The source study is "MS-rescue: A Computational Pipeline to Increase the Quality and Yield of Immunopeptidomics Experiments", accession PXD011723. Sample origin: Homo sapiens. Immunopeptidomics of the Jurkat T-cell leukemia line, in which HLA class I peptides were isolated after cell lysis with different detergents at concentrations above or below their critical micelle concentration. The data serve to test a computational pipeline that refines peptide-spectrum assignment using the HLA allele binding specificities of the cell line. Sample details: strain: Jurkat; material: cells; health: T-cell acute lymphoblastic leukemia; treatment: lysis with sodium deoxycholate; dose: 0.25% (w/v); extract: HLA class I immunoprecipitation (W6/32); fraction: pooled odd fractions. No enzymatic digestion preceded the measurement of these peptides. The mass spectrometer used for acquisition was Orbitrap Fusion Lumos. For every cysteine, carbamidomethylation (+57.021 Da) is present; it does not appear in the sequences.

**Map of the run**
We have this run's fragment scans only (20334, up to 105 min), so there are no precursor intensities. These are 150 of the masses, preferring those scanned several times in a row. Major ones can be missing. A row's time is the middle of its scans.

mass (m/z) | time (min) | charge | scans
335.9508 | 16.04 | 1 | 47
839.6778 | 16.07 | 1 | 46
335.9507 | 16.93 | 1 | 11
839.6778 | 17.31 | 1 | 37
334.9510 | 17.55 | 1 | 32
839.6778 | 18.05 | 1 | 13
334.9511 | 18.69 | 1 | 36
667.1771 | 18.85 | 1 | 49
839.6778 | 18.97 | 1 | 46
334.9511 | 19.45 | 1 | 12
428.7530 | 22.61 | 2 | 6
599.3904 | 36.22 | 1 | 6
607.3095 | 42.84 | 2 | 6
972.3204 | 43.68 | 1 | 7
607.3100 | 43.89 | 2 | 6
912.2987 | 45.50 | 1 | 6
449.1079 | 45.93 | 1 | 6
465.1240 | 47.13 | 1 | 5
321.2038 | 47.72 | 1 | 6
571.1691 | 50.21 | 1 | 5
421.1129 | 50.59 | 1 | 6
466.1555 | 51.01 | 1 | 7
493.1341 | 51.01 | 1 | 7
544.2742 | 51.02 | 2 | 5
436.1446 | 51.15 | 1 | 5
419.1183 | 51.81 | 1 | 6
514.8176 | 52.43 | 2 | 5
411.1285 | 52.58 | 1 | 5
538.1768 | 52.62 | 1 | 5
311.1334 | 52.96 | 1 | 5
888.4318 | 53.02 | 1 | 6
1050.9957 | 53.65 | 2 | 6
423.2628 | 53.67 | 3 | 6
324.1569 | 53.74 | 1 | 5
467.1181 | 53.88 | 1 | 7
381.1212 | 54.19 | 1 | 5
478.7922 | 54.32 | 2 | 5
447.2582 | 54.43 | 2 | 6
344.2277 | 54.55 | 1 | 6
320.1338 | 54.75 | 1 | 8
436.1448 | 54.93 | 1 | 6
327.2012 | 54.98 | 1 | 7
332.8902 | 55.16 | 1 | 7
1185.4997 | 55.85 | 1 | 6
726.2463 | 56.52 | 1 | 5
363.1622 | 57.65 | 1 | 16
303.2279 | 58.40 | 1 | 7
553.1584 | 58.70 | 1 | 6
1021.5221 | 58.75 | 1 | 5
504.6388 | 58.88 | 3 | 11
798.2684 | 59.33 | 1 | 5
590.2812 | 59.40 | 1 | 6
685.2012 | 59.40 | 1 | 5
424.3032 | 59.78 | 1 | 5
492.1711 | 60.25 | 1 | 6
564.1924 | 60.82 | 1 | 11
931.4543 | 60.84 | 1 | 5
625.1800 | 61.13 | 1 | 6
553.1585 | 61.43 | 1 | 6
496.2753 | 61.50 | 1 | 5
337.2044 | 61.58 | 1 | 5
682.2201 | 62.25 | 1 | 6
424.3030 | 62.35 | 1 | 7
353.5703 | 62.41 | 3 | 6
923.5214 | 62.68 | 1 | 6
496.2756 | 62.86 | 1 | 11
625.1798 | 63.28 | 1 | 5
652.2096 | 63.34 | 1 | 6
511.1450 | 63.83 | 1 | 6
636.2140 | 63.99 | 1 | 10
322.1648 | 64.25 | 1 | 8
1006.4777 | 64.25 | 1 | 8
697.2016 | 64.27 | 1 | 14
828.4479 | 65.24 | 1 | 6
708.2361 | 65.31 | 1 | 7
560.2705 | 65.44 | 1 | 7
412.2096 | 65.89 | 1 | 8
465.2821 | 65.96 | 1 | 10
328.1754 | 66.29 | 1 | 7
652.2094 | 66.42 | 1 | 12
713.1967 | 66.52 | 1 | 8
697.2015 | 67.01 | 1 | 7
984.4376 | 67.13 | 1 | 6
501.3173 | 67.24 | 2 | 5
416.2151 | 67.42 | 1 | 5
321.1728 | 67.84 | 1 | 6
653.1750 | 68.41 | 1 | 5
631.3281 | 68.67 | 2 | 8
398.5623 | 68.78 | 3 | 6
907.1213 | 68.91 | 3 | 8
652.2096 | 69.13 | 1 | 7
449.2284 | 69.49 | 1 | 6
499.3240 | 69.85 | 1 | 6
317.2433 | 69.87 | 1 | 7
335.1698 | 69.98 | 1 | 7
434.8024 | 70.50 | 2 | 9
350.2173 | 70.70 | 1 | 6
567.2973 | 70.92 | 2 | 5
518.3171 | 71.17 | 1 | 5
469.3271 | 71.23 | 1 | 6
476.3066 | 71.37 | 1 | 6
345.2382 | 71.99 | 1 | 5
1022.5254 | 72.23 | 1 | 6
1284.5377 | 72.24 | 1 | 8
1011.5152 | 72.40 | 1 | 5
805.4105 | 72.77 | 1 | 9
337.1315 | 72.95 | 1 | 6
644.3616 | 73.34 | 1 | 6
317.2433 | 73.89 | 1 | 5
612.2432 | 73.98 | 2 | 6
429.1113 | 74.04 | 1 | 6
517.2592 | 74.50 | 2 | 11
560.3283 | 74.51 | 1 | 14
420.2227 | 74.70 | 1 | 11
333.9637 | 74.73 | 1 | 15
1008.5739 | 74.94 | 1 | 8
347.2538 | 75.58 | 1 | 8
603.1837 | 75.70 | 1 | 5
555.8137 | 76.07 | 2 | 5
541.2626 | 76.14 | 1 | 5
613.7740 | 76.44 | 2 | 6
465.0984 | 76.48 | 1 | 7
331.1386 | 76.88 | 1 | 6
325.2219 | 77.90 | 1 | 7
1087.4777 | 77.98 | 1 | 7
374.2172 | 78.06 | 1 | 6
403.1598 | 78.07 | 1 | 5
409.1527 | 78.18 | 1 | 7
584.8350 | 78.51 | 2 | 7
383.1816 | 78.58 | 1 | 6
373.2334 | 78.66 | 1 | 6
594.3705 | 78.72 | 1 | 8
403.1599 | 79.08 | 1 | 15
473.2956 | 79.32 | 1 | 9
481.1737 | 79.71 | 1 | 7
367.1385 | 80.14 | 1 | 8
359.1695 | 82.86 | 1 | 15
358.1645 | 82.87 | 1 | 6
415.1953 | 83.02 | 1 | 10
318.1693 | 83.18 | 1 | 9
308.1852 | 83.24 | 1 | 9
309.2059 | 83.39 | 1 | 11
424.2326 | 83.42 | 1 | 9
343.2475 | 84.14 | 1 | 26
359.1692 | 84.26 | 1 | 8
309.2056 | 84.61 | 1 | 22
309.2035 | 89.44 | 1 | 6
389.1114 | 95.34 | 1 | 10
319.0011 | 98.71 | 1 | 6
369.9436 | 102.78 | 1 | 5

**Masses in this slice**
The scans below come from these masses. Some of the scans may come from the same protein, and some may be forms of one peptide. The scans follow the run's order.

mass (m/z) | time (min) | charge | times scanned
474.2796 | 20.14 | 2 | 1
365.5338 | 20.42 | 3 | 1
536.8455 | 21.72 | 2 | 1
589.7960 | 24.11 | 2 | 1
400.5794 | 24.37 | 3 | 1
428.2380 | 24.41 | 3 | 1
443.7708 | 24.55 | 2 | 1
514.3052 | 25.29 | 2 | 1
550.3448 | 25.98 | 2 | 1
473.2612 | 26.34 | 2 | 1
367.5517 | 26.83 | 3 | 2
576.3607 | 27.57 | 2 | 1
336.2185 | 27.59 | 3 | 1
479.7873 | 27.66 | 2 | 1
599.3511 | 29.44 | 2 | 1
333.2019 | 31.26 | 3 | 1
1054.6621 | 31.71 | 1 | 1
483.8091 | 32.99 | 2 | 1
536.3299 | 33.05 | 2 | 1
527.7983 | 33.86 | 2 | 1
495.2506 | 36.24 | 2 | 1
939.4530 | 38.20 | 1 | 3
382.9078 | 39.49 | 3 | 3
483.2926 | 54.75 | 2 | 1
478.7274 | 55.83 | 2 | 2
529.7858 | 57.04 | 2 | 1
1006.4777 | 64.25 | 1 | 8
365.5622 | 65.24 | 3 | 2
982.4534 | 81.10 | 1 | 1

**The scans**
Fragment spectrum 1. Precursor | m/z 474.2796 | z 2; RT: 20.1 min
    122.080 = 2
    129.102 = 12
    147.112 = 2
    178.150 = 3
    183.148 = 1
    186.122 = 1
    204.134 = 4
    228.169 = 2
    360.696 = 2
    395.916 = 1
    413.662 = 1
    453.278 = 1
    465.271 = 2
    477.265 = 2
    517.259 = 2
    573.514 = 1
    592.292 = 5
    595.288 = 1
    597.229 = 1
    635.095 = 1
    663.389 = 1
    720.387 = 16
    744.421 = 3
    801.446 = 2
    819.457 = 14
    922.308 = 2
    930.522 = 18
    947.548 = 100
Peak assignments: 147.112 -> y1, 204.134 -> y2, 477.265 -> y5, 592.292 -> y6, 720.387 -> y7, 360.696 -> y7(2+), 819.457 -> y8, 228.169 -> b2, 744.421 -> b7, 801.446 -> b8, 129.102 -> y1-H2O, 186.122 -> y2-H2O, 453.278 -> b4-H2O, 465.271 -> precursor-H2O(2+), 947.548 -> precursor
Call: KVKDSSVGK [near certain, 99%]

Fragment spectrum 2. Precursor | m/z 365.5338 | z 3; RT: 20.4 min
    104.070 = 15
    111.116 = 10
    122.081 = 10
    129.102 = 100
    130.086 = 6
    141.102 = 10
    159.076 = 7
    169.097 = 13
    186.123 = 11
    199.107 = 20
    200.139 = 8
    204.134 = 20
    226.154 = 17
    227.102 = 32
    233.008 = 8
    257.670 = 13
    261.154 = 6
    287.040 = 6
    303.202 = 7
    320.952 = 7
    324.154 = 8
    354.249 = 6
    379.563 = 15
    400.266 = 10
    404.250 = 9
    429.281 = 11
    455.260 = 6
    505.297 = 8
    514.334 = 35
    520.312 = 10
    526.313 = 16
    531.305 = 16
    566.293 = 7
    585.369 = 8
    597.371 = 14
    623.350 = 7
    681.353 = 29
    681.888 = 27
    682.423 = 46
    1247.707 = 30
Peak assignments: 204.134 -> y2, 303.202 -> y3, 404.250 -> y4, 505.297 -> y5, 129.102 -> y1-H2O, 130.086 -> y1-NH3, 186.123 -> y2-H2O
Call: KM[Oxidation]DAKTTVGK [very likely, 90%]

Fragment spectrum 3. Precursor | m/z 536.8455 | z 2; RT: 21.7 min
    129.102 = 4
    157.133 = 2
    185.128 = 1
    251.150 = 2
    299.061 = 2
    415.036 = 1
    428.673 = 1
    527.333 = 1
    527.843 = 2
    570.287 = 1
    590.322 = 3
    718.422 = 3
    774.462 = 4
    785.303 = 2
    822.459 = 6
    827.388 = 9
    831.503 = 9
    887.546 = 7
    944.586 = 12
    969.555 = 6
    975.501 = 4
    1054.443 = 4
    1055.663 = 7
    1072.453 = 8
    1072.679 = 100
Peak assignments: 590.322 -> y5, 718.422 -> y6, 831.503 -> y7, 944.586 -> y8, 129.102 -> y1-H2O, 527.843 -> precursor-H2O(2+), 1072.679 -> precursor
Call: KLLKASREK [toss-up, 55%]; alternatively KLLKTRVQS [long shot, 35%]
Another sequence also explains some of the peaks.

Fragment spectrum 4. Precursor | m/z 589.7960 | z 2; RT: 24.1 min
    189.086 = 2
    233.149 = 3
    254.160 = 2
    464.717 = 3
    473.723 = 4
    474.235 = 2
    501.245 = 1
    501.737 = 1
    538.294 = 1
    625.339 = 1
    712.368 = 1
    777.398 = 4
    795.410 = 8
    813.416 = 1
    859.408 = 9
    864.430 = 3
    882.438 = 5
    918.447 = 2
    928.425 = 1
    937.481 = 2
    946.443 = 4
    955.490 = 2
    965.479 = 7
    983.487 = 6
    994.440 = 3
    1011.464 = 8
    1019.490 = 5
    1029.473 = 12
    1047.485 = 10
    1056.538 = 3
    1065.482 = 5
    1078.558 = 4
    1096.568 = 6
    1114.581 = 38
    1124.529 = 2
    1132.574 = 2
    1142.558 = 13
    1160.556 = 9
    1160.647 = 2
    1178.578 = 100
Peak assignments: 233.149 -> y2, 254.160 -> b2, 625.339 -> b5, 712.368 -> b6, 859.408 -> b7, 946.443 -> b8, 473.723 -> b8(2+), 1047.485 -> b9, 795.410 -> b7-CH4SO, 882.438 -> b8-CH4SO, 928.425 -> b8-H2O, 464.717 -> b8-H2O(2+), 983.487 -> b9-CH4SO, 1029.473 -> b9-H2O, 918.447 -> a8, 1019.490 -> a9, 1178.578 -> precursor
Call: RPKENSM[Oxidation]STL [near certain, 99%]

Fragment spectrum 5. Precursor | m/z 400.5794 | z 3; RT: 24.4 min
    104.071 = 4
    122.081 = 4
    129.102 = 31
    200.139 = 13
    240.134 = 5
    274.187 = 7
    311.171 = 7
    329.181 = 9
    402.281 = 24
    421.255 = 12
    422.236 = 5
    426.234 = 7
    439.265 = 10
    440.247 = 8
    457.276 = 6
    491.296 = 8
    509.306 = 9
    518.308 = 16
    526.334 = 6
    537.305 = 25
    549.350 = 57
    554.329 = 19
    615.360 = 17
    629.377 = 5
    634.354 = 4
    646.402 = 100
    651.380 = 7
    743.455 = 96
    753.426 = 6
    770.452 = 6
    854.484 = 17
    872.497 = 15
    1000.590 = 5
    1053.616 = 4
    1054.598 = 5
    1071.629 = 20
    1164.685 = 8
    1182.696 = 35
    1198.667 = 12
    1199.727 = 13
Peak assignments: 402.281 -> y3, 549.350 -> y4, 646.402 -> y5, 743.455 -> y6, 872.497 -> y7, 1000.590 -> y8, 1071.629 -> y9, 200.139 -> b2, 457.276 -> b4, 554.329 -> b5, 651.380 -> b6, 1053.616 -> b9, 129.102 -> y1-H2O, 629.377 -> y5-NH3, 854.484 -> y7-H2O, 1054.598 -> y9-NH3, 439.265 -> b4-H2O, 440.247 -> b4-NH3, 537.305 -> b5-NH3, 634.354 -> b6-NH3, 518.308 -> b9-H2O(2+), 526.334 -> a5, 1199.727 -> precursor, 311.171 -> internal-AKE-H2O, 329.181 -> internal-AKE, 426.234 -> internal-AKEP
Call: KAKEPPFVRK [near certain, 99%]

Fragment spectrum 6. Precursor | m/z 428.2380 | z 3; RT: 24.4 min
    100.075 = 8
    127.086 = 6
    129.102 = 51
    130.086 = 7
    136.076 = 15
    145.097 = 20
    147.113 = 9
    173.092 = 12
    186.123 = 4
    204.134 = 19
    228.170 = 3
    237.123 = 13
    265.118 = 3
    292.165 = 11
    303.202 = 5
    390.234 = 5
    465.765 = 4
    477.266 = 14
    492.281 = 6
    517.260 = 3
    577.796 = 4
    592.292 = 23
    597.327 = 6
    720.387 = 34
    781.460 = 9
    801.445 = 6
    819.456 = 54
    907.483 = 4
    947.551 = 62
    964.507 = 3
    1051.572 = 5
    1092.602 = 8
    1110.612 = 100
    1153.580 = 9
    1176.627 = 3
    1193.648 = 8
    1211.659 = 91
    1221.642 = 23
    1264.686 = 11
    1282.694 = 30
Against scan 1, this peptide measures about 335.15 Da heavier. The peaks in common include that scan's y1, y2, y5, y6, y7 and y8.
Peak assignments: 147.113 -> y1, 204.134 -> y2, 303.202 -> y3, 390.234 -> y4, 477.266 -> y5, 592.292 -> y6, 720.387 -> y7, 819.456 -> y8, 947.551 -> y9, 1110.612 -> y10, 1211.659 -> y11, 173.092 -> b2, 129.102 -> y1-H2O, 130.086 -> y1-NH3, 186.123 -> y2-H2O, 801.445 -> y8-H2O, 465.765 -> y9-NH3(2+), 1092.602 -> y10-H2O, 1193.648 -> y11-H2O, 597.327 -> y11-H2O(2+), 145.097 -> a2, 1282.694 -> precursor, 228.170 -> internal-KV, 237.123 -> internal-TY-CO, 265.118 -> internal-TY, 292.165 -> internal-YK, 492.281 -> internal-TYKV, 136.076 -> Imm-Y
Call: ATYKVKDSSVGK [near certain, 99%]

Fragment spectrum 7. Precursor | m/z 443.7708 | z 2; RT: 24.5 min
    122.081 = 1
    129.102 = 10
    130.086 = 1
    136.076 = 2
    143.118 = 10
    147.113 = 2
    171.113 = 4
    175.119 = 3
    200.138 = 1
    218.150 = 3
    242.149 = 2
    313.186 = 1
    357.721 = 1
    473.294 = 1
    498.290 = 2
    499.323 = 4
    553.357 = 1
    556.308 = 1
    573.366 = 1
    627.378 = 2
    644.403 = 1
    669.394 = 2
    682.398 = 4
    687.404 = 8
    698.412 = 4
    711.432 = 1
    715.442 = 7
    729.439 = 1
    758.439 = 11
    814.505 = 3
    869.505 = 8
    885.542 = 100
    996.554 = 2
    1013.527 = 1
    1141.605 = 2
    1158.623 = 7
Peak assignments: 147.113 -> y1, 218.150 -> y2, 499.323 -> y5, 687.404 -> y7, 758.439 -> y8, 200.138 -> b2, 556.308 -> b6, 669.394 -> b7, 129.102 -> y1-H2O, 130.086 -> y1-NH3
Call: KASTPALAK [near certain, 99%]

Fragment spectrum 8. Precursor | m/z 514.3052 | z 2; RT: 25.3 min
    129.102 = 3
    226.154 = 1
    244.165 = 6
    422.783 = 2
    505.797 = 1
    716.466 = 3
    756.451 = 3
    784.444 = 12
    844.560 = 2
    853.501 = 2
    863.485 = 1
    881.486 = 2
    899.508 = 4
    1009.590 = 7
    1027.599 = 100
Peak assignments: 244.165 -> y2, 784.444 -> b7, 881.486 -> b8, 129.102 -> y1-H2O, 226.154 -> y2-H2O, 863.485 -> b8-H2O, 756.451 -> a7, 853.501 -> a8, 505.797 -> precursor-NH3(2+), 1027.599 -> precursor
Call: FPRKPSAPK [very likely, 90%]

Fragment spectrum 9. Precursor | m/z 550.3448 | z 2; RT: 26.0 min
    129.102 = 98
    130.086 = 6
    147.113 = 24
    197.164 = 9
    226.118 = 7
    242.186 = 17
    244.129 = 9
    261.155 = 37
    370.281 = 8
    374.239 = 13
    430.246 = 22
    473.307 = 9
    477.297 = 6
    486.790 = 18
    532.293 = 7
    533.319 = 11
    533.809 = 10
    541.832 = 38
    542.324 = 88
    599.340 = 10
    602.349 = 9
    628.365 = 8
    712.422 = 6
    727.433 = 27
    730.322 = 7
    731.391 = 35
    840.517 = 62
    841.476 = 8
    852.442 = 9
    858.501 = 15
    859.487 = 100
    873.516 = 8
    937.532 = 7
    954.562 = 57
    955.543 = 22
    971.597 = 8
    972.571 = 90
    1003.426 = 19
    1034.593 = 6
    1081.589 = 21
Peak assignments: 147.113 -> y1, 374.239 -> y3, 858.501 -> y7, 971.597 -> y8, 242.186 -> b2, 370.281 -> b3, 477.297 -> b8(2+), 129.102 -> y1-H2O, 130.086 -> y1-NH3, 841.476 -> y7-NH3, 954.562 -> y8-NH3, 541.832 -> precursor-NH3(2+)
Call: KIKEINVQK [near certain, 99%]

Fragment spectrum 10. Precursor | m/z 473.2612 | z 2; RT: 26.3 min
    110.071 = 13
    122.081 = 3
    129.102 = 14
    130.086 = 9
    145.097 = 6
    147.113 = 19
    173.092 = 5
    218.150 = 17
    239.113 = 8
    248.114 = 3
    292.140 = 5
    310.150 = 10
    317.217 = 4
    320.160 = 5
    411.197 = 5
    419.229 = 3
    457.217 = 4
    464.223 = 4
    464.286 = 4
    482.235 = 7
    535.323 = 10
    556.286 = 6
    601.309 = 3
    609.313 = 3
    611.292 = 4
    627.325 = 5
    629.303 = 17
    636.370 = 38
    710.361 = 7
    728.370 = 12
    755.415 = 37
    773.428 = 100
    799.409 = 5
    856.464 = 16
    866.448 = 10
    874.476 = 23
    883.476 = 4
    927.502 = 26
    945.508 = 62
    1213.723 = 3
Peak assignments: 147.113 -> y1, 218.150 -> y2, 317.217 -> y3, 464.286 -> y4, 535.323 -> y5, 636.370 -> y6, 773.428 -> y7, 874.476 -> y8, 173.092 -> b2, 310.150 -> b3, 411.197 -> b4, 482.235 -> b5, 629.303 -> b6, 728.370 -> b7, 799.409 -> b8, 129.102 -> y1-H2O, 130.086 -> y1-NH3, 755.415 -> y7-H2O, 856.464 -> y8-H2O, 292.140 -> b3-H2O, 464.223 -> b5-H2O, 611.292 -> b6-H2O, 710.361 -> b7-H2O, 145.097 -> a2, 601.309 -> a6, 945.508 -> precursor, 239.113 -> internal-TH, 320.160 -> internal-TAF, 419.229 -> internal-TAFV, 457.217 -> internal-HTAF, 110.071 -> Imm-H
Call: ATHTAFVAK [near certain, 99%]

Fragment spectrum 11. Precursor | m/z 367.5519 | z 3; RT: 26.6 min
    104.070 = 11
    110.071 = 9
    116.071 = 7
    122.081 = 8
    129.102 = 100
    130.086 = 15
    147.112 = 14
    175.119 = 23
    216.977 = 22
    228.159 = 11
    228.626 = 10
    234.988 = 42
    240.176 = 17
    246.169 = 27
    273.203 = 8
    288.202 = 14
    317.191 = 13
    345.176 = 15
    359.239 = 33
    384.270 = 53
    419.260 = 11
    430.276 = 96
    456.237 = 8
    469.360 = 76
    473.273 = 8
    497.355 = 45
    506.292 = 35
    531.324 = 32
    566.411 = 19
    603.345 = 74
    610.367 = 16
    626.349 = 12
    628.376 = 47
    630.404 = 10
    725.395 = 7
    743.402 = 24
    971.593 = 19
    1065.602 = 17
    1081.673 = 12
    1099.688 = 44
Peak assignments: 175.119 -> y1, 288.202 -> y2, 359.239 -> y3, 430.276 -> y4, 531.324 -> y5, 628.376 -> y6, 743.402 -> y7, 473.273 -> b4, 610.367 -> y6-H2O, 228.626 -> b4-NH3(2+), 345.176 -> internal-TKD
Call: KTKDPTAALR [near certain, 99%]
Probably mixed in: RVKLPSGSKK/3 at m/z 367.24, with 147.112 -> y1, 384.270 -> b3, 419.260 -> y4, 497.355 -> b4, 506.292 -> y5, 603.345 -> y6

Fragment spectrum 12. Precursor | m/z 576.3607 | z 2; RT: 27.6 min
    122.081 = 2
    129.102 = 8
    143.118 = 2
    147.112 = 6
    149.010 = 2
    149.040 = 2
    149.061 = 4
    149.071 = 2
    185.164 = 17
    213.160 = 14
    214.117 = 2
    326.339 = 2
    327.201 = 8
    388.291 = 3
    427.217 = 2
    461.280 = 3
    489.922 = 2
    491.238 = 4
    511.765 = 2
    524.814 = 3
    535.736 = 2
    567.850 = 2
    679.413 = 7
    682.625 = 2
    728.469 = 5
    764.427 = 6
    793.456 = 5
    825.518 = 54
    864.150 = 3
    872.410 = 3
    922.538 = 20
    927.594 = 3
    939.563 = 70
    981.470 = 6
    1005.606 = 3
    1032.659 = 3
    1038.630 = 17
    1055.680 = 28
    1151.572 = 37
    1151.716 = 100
Peak assignments: 147.112 -> y1, 388.291 -> y3, 728.469 -> y6, 825.518 -> y7, 939.563 -> y8, 1038.630 -> y9, 213.160 -> b2, 327.201 -> b3, 764.427 -> b7, 1005.606 -> b9, 129.102 -> y1-H2O, 922.538 -> y8-NH3, 461.280 -> y8-H2O(2+), 185.164 -> a2, 567.850 -> precursor-NH3(2+), 1151.716 -> precursor, 214.117 -> internal-VN, 679.413 -> internal-PPKDLK
Call: IVNPPKDLKK [near certain, 99%]

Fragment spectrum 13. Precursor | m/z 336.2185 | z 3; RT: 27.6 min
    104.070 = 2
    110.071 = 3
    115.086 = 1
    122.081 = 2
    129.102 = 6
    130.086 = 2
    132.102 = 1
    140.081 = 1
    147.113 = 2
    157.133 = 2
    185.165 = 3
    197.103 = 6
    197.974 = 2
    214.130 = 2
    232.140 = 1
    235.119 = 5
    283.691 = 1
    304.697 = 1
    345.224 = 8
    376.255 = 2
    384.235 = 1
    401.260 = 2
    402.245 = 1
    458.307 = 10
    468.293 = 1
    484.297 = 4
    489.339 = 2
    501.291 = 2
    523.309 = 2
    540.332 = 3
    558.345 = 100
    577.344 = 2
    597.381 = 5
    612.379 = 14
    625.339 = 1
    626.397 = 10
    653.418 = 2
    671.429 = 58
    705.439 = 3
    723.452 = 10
Peak assignments: 147.113 -> y1, 376.255 -> y3, 489.339 -> y4, 626.397 -> y5, 723.452 -> y6, 129.102 -> y1-H2O, 130.086 -> y1-NH3, 304.697 -> y5-H2O(2+), 705.439 -> y6-H2O, 185.165 -> a2, 110.071 -> Imm-H
Call: VLAPHLTKK [very likely, 90%]

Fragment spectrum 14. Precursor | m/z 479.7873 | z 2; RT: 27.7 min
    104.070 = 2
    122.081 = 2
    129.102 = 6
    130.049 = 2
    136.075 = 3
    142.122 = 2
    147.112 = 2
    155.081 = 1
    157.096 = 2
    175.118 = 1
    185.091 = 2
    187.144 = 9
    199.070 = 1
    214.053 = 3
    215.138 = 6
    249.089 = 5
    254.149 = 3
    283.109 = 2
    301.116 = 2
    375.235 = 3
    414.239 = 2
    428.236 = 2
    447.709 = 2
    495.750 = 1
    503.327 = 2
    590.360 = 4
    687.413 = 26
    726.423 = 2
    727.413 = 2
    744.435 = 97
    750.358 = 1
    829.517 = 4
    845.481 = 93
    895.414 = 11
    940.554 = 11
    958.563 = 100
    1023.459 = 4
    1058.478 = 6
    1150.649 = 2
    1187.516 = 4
Peak assignments: 175.118 -> y1, 375.235 -> y3, 503.327 -> y4, 590.360 -> y5, 687.413 -> y6, 744.435 -> y7, 845.481 -> y8, 215.138 -> b2, 726.423 -> y7-H2O, 727.413 -> y7-NH3, 414.239 -> y8-H2O(2+), 254.149 -> b3-H2O, 187.144 -> a2, 958.563 -> precursor, 155.081 -> internal-GP, 157.096 -> internal-PS-CO, 185.091 -> internal-PS
Call: ITGPSKLSR [near certain, 99%]

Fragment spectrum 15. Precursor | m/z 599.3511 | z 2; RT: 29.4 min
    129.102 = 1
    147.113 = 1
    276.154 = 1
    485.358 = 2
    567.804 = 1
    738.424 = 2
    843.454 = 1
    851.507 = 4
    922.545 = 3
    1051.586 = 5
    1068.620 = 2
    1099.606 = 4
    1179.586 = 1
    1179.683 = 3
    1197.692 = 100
Peak assignments: 147.113 -> y1, 276.154 -> y2, 843.454 -> y8, 738.424 -> b7, 851.507 -> b8, 922.545 -> b9, 1051.586 -> b10, 129.102 -> y1-H2O, 1197.692 -> precursor
Call: VVRPTGQLAEK [very likely, 90%]

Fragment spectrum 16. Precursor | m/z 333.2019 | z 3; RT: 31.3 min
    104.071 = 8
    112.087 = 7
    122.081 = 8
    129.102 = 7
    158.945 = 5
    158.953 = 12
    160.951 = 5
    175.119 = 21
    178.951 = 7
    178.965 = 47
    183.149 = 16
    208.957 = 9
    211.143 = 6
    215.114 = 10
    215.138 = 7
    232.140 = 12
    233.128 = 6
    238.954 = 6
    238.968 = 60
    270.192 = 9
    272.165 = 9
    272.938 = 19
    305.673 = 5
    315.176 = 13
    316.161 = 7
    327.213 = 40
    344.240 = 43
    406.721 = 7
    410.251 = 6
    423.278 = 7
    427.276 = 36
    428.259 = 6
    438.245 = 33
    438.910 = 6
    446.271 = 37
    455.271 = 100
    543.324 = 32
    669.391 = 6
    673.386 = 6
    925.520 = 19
Peak assignments: 175.119 -> y1, 232.140 -> y2, 446.271 -> y4, 543.324 -> y5, 272.165 -> y5(2+), 270.192 -> b2, 327.213 -> b3, 455.271 -> b4, 215.114 -> y2-NH3, 315.176 -> y3-H2O, 316.161 -> y3-NH3, 428.259 -> y4-H2O, 438.245 -> b4-NH3, 427.276 -> a4, 183.149 -> internal-PL-CO, 211.143 -> internal-PL, 215.138 -> internal-LT, 112.087 -> Imm-R-NH3
Call: RLGQPLTGR [near certain, 99%]

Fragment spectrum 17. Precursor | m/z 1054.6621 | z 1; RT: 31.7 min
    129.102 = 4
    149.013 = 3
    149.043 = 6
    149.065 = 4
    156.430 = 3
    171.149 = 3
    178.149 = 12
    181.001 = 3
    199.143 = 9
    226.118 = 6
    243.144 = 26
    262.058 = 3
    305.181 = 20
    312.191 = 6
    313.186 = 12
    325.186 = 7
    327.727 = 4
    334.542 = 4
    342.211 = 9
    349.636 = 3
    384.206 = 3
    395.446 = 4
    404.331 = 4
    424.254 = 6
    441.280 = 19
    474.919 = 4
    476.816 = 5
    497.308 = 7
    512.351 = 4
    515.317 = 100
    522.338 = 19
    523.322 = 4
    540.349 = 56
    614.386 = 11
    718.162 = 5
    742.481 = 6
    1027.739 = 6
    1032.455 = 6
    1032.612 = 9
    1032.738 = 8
Peak assignments: 305.181 -> y3, 515.317 -> y5, 614.386 -> y6, 742.481 -> y7, 199.143 -> b2, 313.186 -> b3, 441.280 -> b4, 540.349 -> b5, 129.102 -> y1-H2O, 497.308 -> y5-H2O, 522.338 -> b5-H2O, 523.322 -> b5-NH3, 171.149 -> a2, 512.351 -> a5, 243.144 -> internal-NK, 312.191 -> internal-PLT, 342.211 -> internal-VNK
Call: VVNKVPLTGK [near certain, 99%]

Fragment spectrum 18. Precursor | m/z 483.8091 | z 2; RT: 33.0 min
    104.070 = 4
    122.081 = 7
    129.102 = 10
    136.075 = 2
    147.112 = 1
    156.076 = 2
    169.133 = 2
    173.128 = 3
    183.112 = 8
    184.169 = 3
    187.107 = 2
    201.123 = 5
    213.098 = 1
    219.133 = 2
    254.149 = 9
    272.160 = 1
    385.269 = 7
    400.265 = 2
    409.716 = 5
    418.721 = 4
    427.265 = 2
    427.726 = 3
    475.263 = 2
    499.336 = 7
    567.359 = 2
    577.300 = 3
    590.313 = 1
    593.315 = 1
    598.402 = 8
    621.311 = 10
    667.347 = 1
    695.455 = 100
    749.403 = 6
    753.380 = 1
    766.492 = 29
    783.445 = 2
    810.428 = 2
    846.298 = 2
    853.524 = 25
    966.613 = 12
Peak assignments: 147.112 -> y1, 400.265 -> y3, 499.336 -> y4, 598.402 -> y5, 695.455 -> y6, 766.492 -> y7, 853.524 -> y8, 427.265 -> y8(2+), 201.123 -> b2, 272.160 -> b3, 129.102 -> y1-H2O, 183.112 -> b2-H2O, 254.149 -> b3-H2O, 173.128 -> a2, 966.613 -> precursor
Call: ISAPVVRPK [near certain, 99%]

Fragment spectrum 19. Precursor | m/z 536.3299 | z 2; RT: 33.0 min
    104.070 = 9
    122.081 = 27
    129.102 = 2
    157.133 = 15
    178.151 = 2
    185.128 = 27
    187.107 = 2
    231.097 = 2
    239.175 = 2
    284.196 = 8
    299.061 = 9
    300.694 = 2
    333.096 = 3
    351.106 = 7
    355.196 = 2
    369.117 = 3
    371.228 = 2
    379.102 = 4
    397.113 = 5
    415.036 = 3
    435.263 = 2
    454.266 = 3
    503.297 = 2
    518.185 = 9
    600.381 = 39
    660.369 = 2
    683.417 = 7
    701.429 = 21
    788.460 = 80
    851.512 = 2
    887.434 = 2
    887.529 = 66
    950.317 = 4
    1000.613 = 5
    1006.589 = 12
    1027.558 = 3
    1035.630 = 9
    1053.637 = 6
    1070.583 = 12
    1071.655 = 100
Peak assignments: 600.381 -> y5, 300.694 -> y5(2+), 701.429 -> y6, 788.460 -> y7, 887.529 -> y8, 1000.613 -> y9, 185.128 -> b2, 284.196 -> b3, 371.228 -> b4, 129.102 -> y1-H2O, 683.417 -> y6-H2O, 435.263 -> y8-H2O(2+), 454.266 -> b5-H2O, 157.133 -> a2, 1071.655 -> precursor, 187.107 -> internal-VS
Call: ALVSTPVRTK [near certain, 99%]

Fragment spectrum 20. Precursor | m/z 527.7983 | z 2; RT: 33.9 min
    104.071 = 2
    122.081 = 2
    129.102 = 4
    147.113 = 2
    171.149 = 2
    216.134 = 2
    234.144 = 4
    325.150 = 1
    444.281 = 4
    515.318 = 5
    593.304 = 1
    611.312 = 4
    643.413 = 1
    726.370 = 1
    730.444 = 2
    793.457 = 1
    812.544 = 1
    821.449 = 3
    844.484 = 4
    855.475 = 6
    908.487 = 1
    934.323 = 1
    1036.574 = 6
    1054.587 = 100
Peak assignments: 147.113 -> y1, 234.144 -> y2, 444.281 -> y4, 515.318 -> y5, 643.413 -> y6, 730.444 -> y7, 844.484 -> y8, 325.150 -> b3, 611.312 -> b6, 821.449 -> b8, 908.487 -> b9, 129.102 -> y1-H2O, 216.134 -> y2-H2O, 593.304 -> b6-H2O, 793.457 -> a8, 1054.587 -> precursor
Call: [Gln->pyro-Glu]-QVNSKAPLSK [near certain, 99%]

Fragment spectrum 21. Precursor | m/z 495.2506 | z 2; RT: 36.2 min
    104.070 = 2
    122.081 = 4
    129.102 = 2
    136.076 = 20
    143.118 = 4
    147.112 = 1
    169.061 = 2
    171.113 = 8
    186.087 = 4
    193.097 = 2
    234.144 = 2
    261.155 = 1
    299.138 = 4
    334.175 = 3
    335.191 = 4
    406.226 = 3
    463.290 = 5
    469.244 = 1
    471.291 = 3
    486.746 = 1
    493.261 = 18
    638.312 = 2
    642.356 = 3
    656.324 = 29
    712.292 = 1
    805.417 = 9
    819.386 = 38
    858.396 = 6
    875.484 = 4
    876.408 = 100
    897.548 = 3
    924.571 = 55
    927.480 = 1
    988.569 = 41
Peak assignments: 147.112 -> y1, 234.144 -> y2, 335.191 -> y3, 406.226 -> y4, 493.261 -> y5, 656.324 -> y6, 819.386 -> y7, 876.408 -> y8, 171.113 -> b2, 334.175 -> b3, 129.102 -> y1-H2O, 638.312 -> y6-H2O, 858.396 -> y8-H2O, 143.118 -> a2, 136.076 -> Imm-Y
Call: IGYYSATSK [near certain, 99%]

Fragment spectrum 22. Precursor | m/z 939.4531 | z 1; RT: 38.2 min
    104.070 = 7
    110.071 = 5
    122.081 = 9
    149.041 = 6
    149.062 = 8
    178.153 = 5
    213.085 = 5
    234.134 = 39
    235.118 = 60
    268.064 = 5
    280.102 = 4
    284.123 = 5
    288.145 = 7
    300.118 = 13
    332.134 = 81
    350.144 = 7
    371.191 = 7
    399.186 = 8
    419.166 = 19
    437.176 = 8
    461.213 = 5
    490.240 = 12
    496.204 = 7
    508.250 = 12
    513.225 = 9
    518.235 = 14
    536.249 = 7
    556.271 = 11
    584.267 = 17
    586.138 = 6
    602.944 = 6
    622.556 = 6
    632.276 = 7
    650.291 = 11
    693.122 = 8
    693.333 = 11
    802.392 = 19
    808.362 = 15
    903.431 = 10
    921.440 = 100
Peak assignments: 802.392 -> y8, 235.118 -> b2, 350.144 -> b3, 437.176 -> b4, 536.249 -> b5, 650.291 -> b6, 808.362 -> b8, 419.166 -> b4-H2O, 518.235 -> b5-H2O, 632.276 -> b6-H2O, 508.250 -> a5, 921.440 -> precursor-H2O, 213.085 -> internal-PD, 300.118 -> internal-PDS, 399.186 -> internal-PDSV, 513.225 -> internal-PDSVN, 584.267 -> internal-PDSVNA, 110.071 -> Imm-H
Call: HPDSVNASL [near certain, 99%]

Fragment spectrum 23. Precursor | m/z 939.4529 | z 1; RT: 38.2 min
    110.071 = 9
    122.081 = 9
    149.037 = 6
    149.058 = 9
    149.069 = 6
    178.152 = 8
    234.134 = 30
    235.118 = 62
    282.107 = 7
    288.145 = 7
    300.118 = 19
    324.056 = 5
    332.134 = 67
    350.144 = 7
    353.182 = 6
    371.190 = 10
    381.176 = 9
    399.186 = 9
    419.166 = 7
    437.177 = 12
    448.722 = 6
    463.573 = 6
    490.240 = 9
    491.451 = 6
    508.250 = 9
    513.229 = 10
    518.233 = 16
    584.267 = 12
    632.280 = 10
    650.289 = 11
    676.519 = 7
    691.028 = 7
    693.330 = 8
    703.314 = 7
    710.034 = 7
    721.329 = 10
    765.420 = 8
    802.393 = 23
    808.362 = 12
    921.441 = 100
Same precursor as scan 22 and at about the same time. The peaks in common include scan 22's b2, b3, b4, b6, b8 and y8.
Peak assignments: 802.393 -> y8, 235.118 -> b2, 350.144 -> b3, 437.177 -> b4, 650.289 -> b6, 721.329 -> b7, 808.362 -> b8, 419.166 -> b4-H2O, 518.233 -> b5-H2O, 632.280 -> b6-H2O, 703.314 -> b7-H2O, 693.330 -> a7, 921.441 -> precursor-H2O, 282.107 -> internal-PDS-H2O, 300.118 -> internal-PDS, 399.186 -> internal-PDSV, 513.229 -> internal-PDSVN, 584.267 -> internal-PDSVNA, 110.071 -> Imm-H
Call: HPDSVNASL [near certain, 99%]

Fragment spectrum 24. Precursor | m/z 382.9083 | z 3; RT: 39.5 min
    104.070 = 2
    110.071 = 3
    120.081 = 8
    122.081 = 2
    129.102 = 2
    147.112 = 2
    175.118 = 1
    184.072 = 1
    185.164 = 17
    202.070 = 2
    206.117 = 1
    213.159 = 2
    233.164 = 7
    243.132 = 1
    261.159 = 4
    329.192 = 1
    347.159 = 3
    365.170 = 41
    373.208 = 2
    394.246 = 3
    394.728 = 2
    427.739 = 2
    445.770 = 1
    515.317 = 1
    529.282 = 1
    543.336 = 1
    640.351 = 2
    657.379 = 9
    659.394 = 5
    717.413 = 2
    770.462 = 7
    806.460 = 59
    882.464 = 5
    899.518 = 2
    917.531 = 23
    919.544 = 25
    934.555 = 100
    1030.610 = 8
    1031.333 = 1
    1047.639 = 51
Peak assignments: 147.112 -> y1, 394.246 -> y6(2+), 934.555 -> y7, 1047.639 -> y8, 213.159 -> b2, 129.102 -> y1-H2O, 543.336 -> y4-NH3, 657.379 -> y5-NH3, 329.192 -> y5-NH3(2+), 770.462 -> y6-NH3, 917.531 -> y7-NH3, 1030.610 -> y8-NH3, 515.317 -> y8-H2O(2+), 185.164 -> a2, 233.164 -> internal-IF-CO, 261.159 -> internal-IF, 120.081 -> Imm-F
Call: VIFINTRRK [likely, 65%]; alternatively VIFLNTRRK [long shot, 35%]
The sequence fits with Ile and with Leu.

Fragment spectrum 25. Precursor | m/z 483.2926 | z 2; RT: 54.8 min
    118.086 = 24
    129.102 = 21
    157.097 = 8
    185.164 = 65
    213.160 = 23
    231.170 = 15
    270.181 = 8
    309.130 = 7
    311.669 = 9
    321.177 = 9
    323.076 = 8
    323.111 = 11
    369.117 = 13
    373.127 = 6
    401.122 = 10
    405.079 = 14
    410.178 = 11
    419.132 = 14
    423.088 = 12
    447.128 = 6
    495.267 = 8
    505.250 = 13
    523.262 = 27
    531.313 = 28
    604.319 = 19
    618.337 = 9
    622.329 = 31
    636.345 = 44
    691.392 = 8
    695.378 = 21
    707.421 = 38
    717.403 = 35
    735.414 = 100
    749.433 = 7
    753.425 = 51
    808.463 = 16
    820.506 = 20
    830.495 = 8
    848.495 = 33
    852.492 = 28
Peak assignments: 118.086 -> y1, 231.170 -> y2, 753.425 -> y7, 852.492 -> y8, 213.160 -> b2, 622.329 -> b6, 311.669 -> b6(2+), 735.414 -> b7, 848.495 -> b8, 604.319 -> b6-H2O, 717.403 -> b7-H2O, 830.495 -> b8-H2O, 185.164 -> a2, 707.421 -> a7, 820.506 -> a8, 309.130 -> internal-NGH, 410.178 -> internal-NGHT
Call: IVNGHTLLV [near certain, 99%]

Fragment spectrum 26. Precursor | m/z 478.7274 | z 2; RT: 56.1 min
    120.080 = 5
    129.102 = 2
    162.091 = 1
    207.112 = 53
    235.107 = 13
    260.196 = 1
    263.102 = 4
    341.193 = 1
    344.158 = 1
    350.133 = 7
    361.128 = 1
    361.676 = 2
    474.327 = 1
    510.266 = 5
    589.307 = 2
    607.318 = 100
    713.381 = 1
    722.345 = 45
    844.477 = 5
Peak assignments: 510.266 -> y4, 607.318 -> y5, 722.345 -> y6, 361.676 -> y6(2+), 235.107 -> b2, 350.133 -> b3, 589.307 -> y5-H2O, 207.112 -> a2, 263.102 -> internal-FD, 341.193 -> internal-PSR, 120.080 -> Imm-F
Call: SFDPSRTF [very likely, 90%]

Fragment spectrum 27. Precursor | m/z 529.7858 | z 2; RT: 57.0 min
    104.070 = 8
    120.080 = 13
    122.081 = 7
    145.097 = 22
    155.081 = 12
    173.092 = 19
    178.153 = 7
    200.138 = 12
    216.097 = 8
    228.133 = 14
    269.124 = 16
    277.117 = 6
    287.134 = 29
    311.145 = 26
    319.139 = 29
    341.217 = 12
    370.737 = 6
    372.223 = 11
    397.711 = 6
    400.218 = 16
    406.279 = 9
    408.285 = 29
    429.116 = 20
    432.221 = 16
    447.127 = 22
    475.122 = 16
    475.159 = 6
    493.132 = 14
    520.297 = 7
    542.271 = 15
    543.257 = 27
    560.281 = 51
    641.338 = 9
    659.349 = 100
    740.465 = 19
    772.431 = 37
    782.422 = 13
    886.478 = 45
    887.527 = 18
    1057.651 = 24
Peak assignments: 319.139 -> y2, 432.221 -> y3, 560.281 -> y4, 659.349 -> y5, 772.431 -> y6, 886.478 -> y7, 173.092 -> b2, 287.134 -> b3, 400.218 -> b4, 542.271 -> y4-H2O, 543.257 -> y4-NH3, 155.081 -> b2-H2O, 269.124 -> b3-H2O, 145.097 -> a2, 372.223 -> a4, 200.138 -> internal-NL-CO, 216.097 -> internal-TN, 228.133 -> internal-NL, 341.217 -> internal-LVQ
Call: ATNLVQLYH [near certain, 99%]

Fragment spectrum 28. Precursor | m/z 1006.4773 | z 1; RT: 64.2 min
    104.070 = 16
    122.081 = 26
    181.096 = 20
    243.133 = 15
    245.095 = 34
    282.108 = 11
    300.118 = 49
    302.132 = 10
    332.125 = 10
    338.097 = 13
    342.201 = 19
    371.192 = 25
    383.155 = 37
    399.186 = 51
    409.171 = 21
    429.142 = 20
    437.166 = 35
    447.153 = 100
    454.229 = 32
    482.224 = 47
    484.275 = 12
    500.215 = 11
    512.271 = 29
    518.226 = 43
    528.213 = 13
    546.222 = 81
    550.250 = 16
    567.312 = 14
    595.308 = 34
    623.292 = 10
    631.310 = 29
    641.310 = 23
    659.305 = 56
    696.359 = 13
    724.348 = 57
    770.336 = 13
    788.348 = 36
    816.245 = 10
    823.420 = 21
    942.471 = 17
Peak assignments: 245.095 -> b2, 332.125 -> b3, 447.153 -> b4, 546.222 -> b5, 659.305 -> b6, 788.348 -> b7, 181.096 -> b2-CH4SO, 383.155 -> b4-CH4SO, 429.142 -> b4-H2O, 482.224 -> b5-CH4SO, 528.213 -> b5-H2O, 595.308 -> b6-CH4SO, 724.348 -> b7-CH4SO, 770.336 -> b7-H2O, 823.420 -> b8-CH4SO, 518.226 -> a5, 631.310 -> a6, 942.471 -> precursor-CH4SO, 282.108 -> internal-PSD-H2O, 300.118 -> internal-PSD, 302.132 -> internal-SDV, 342.201 -> internal-VLE, 399.186 -> internal-PSDV, 512.271 -> internal-PSDVL, 641.310 -> internal-PSDVLE
Call: M[Oxidation]PSDVLEVT [near certain, 99%]

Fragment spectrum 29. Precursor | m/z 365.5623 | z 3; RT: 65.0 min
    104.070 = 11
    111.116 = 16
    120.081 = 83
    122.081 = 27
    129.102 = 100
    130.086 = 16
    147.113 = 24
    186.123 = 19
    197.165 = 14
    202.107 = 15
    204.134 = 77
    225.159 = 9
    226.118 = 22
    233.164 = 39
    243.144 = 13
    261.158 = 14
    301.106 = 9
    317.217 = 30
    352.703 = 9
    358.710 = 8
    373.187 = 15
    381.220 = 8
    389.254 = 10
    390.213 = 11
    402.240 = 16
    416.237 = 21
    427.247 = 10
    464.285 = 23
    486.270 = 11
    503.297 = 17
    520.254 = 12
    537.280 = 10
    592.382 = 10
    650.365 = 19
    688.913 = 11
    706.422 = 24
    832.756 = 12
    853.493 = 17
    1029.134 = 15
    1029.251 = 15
Peak assignments: 147.113 -> y1, 204.134 -> y2, 317.217 -> y3, 464.285 -> y4, 592.382 -> y5, 706.422 -> y6, 853.493 -> y7, 427.247 -> y7(2+), 389.254 -> b3, 503.297 -> b4, 129.102 -> y1-H2O, 130.086 -> y1-NH3, 225.159 -> b2-NH3, 186.123 -> b3-H2O(2+), 486.270 -> b4-NH3, 243.144 -> b4-H2O(2+), 381.220 -> b6-NH3(2+), 233.164 -> internal-LF-CO, 261.158 -> internal-LF, 390.213 -> internal-FNK, 537.280 -> internal-FNKF, 120.081 -> Imm-F
Call: KLFNKFIGK [near certain, 99%]

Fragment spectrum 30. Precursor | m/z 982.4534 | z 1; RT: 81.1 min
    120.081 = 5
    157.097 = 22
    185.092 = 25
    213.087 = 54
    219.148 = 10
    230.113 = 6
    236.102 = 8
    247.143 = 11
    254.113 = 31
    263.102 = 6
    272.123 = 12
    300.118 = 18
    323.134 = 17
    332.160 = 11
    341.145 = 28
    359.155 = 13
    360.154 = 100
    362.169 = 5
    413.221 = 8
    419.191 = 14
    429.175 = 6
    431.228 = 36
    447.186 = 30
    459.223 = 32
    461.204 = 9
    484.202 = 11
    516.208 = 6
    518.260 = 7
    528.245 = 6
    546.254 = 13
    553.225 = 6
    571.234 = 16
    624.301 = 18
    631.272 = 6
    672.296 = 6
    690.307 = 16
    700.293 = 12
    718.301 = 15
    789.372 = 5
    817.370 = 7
Peak assignments: 624.301 -> y5, 185.092 -> b2, 272.123 -> b3, 359.155 -> b4, 571.234 -> b6, 718.301 -> b7, 817.370 -> b8, 247.143 -> y2-H2O, 341.145 -> b4-H2O, 553.225 -> b6-H2O, 700.293 -> b7-H2O, 157.097 -> a2, 690.307 -> a7, 789.372 -> a8, 300.118 -> internal-SPD, 360.154 -> internal-PDF, 362.169 -> internal-DFV, 447.186 -> internal-SPDF, 459.223 -> internal-PDFV, 484.202 -> internal-PSSPD, 631.272 -> internal-PSSPDF, 120.081 -> Imm-F
Call: SPSSPDFVF [near certain, 99%]

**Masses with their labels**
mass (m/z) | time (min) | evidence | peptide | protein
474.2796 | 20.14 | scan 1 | KVKDSSVGK | MLLT11
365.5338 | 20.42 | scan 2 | KM[Oxidation]DAKTTVGK | FNBP1L
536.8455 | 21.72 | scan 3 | KLLKASREK (uncertain) | FAM120A, if the peptide is right
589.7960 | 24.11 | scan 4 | RPKENSM[Oxidation]STL | MARCHF7
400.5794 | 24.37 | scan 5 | KAKEPPFVRK | ZC3H4
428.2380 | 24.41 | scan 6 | ATYKVKDSSVGK | MLLT11
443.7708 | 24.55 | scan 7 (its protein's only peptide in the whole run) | KASTPALAK | CCDC71 (rests on one peptide)
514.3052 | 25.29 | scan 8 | FPRKPSAPK | RPL13
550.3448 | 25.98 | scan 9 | KIKEINVQK | SMC5
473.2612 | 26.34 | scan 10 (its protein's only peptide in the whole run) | ATHTAFVAK | TMPO (rests on one peptide)
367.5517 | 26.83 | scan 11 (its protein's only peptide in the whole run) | KTKDPTAALR | PUS7 (rests on one peptide)
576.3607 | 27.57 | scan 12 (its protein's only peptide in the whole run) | IVNPPKDLKK | GLYR1 (rests on one peptide)
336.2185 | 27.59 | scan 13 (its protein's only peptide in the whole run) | VLAPHLTKK | MYO18A (rests on one peptide)
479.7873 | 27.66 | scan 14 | ITGPSKLSR | NCOR1
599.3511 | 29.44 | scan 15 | VVRPTGQLAEK | ZC3H4
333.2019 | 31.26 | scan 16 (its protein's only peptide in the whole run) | RLGQPLTGR | PTCD3 (rests on one peptide)
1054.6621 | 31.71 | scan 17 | VVNKVPLTGK | TMEM263
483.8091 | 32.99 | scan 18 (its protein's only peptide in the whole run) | ISAPVVRPK | MDM4 (rests on one peptide)
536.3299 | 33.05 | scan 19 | ALVSTPVRTK | NCOR1
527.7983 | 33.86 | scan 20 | [Gln->pyro-Glu]-QVNSKAPLSK | YLPM1
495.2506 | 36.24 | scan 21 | IGYYSATSK | FAM120A
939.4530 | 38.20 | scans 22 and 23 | HPDSVNASL | ARHGAP11A
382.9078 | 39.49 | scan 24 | VIFINTRRK (I or L uncertain) | EIF4A1 (or a close relative)
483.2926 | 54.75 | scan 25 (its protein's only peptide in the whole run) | IVNGHTLLV | ELP4 (rests on one peptide)
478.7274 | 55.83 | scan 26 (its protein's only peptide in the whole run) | SFDPSRTF | TCF3 (rests on one peptide)
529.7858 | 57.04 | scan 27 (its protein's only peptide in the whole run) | ATNLVQLYH | MRPS22 (rests on one peptide)
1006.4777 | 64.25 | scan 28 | M[Oxidation]PSDVLEVT | EIF4A1
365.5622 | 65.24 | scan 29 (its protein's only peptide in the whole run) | KLFNKFIGK | IREB2 (rests on one peptide)
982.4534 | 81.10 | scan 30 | SPSSPDFVF | RAD54L

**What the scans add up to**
- Scans 1 and 6: 2 peptides of Protein AF1q (MLLT11, Q13015). These scans cover residues 36-47 of its 90 residues.
- Scans 5 and 15: 2 peptides of Zinc finger CCCH domain-containing protein 4 (ZC3H4, Q9UPT8). These scans cover residues 587-597 and 1184-1193 of its 1303 residues.
- Scans 14 and 19: 2 peptides of Nuclear receptor corepressor 1 (NCOR1, O75376). These scans cover residues 1407-1415 and 2087-2096 of its 2440 residues.
- Scans 24 and 28: 2 peptides of Eukaryotic initiation factor 4A-I (EIF4A1, P60842). These scans cover residues 216-224 and 276-284 of its 406 residues. 1 of the peptides could also come from a close relative.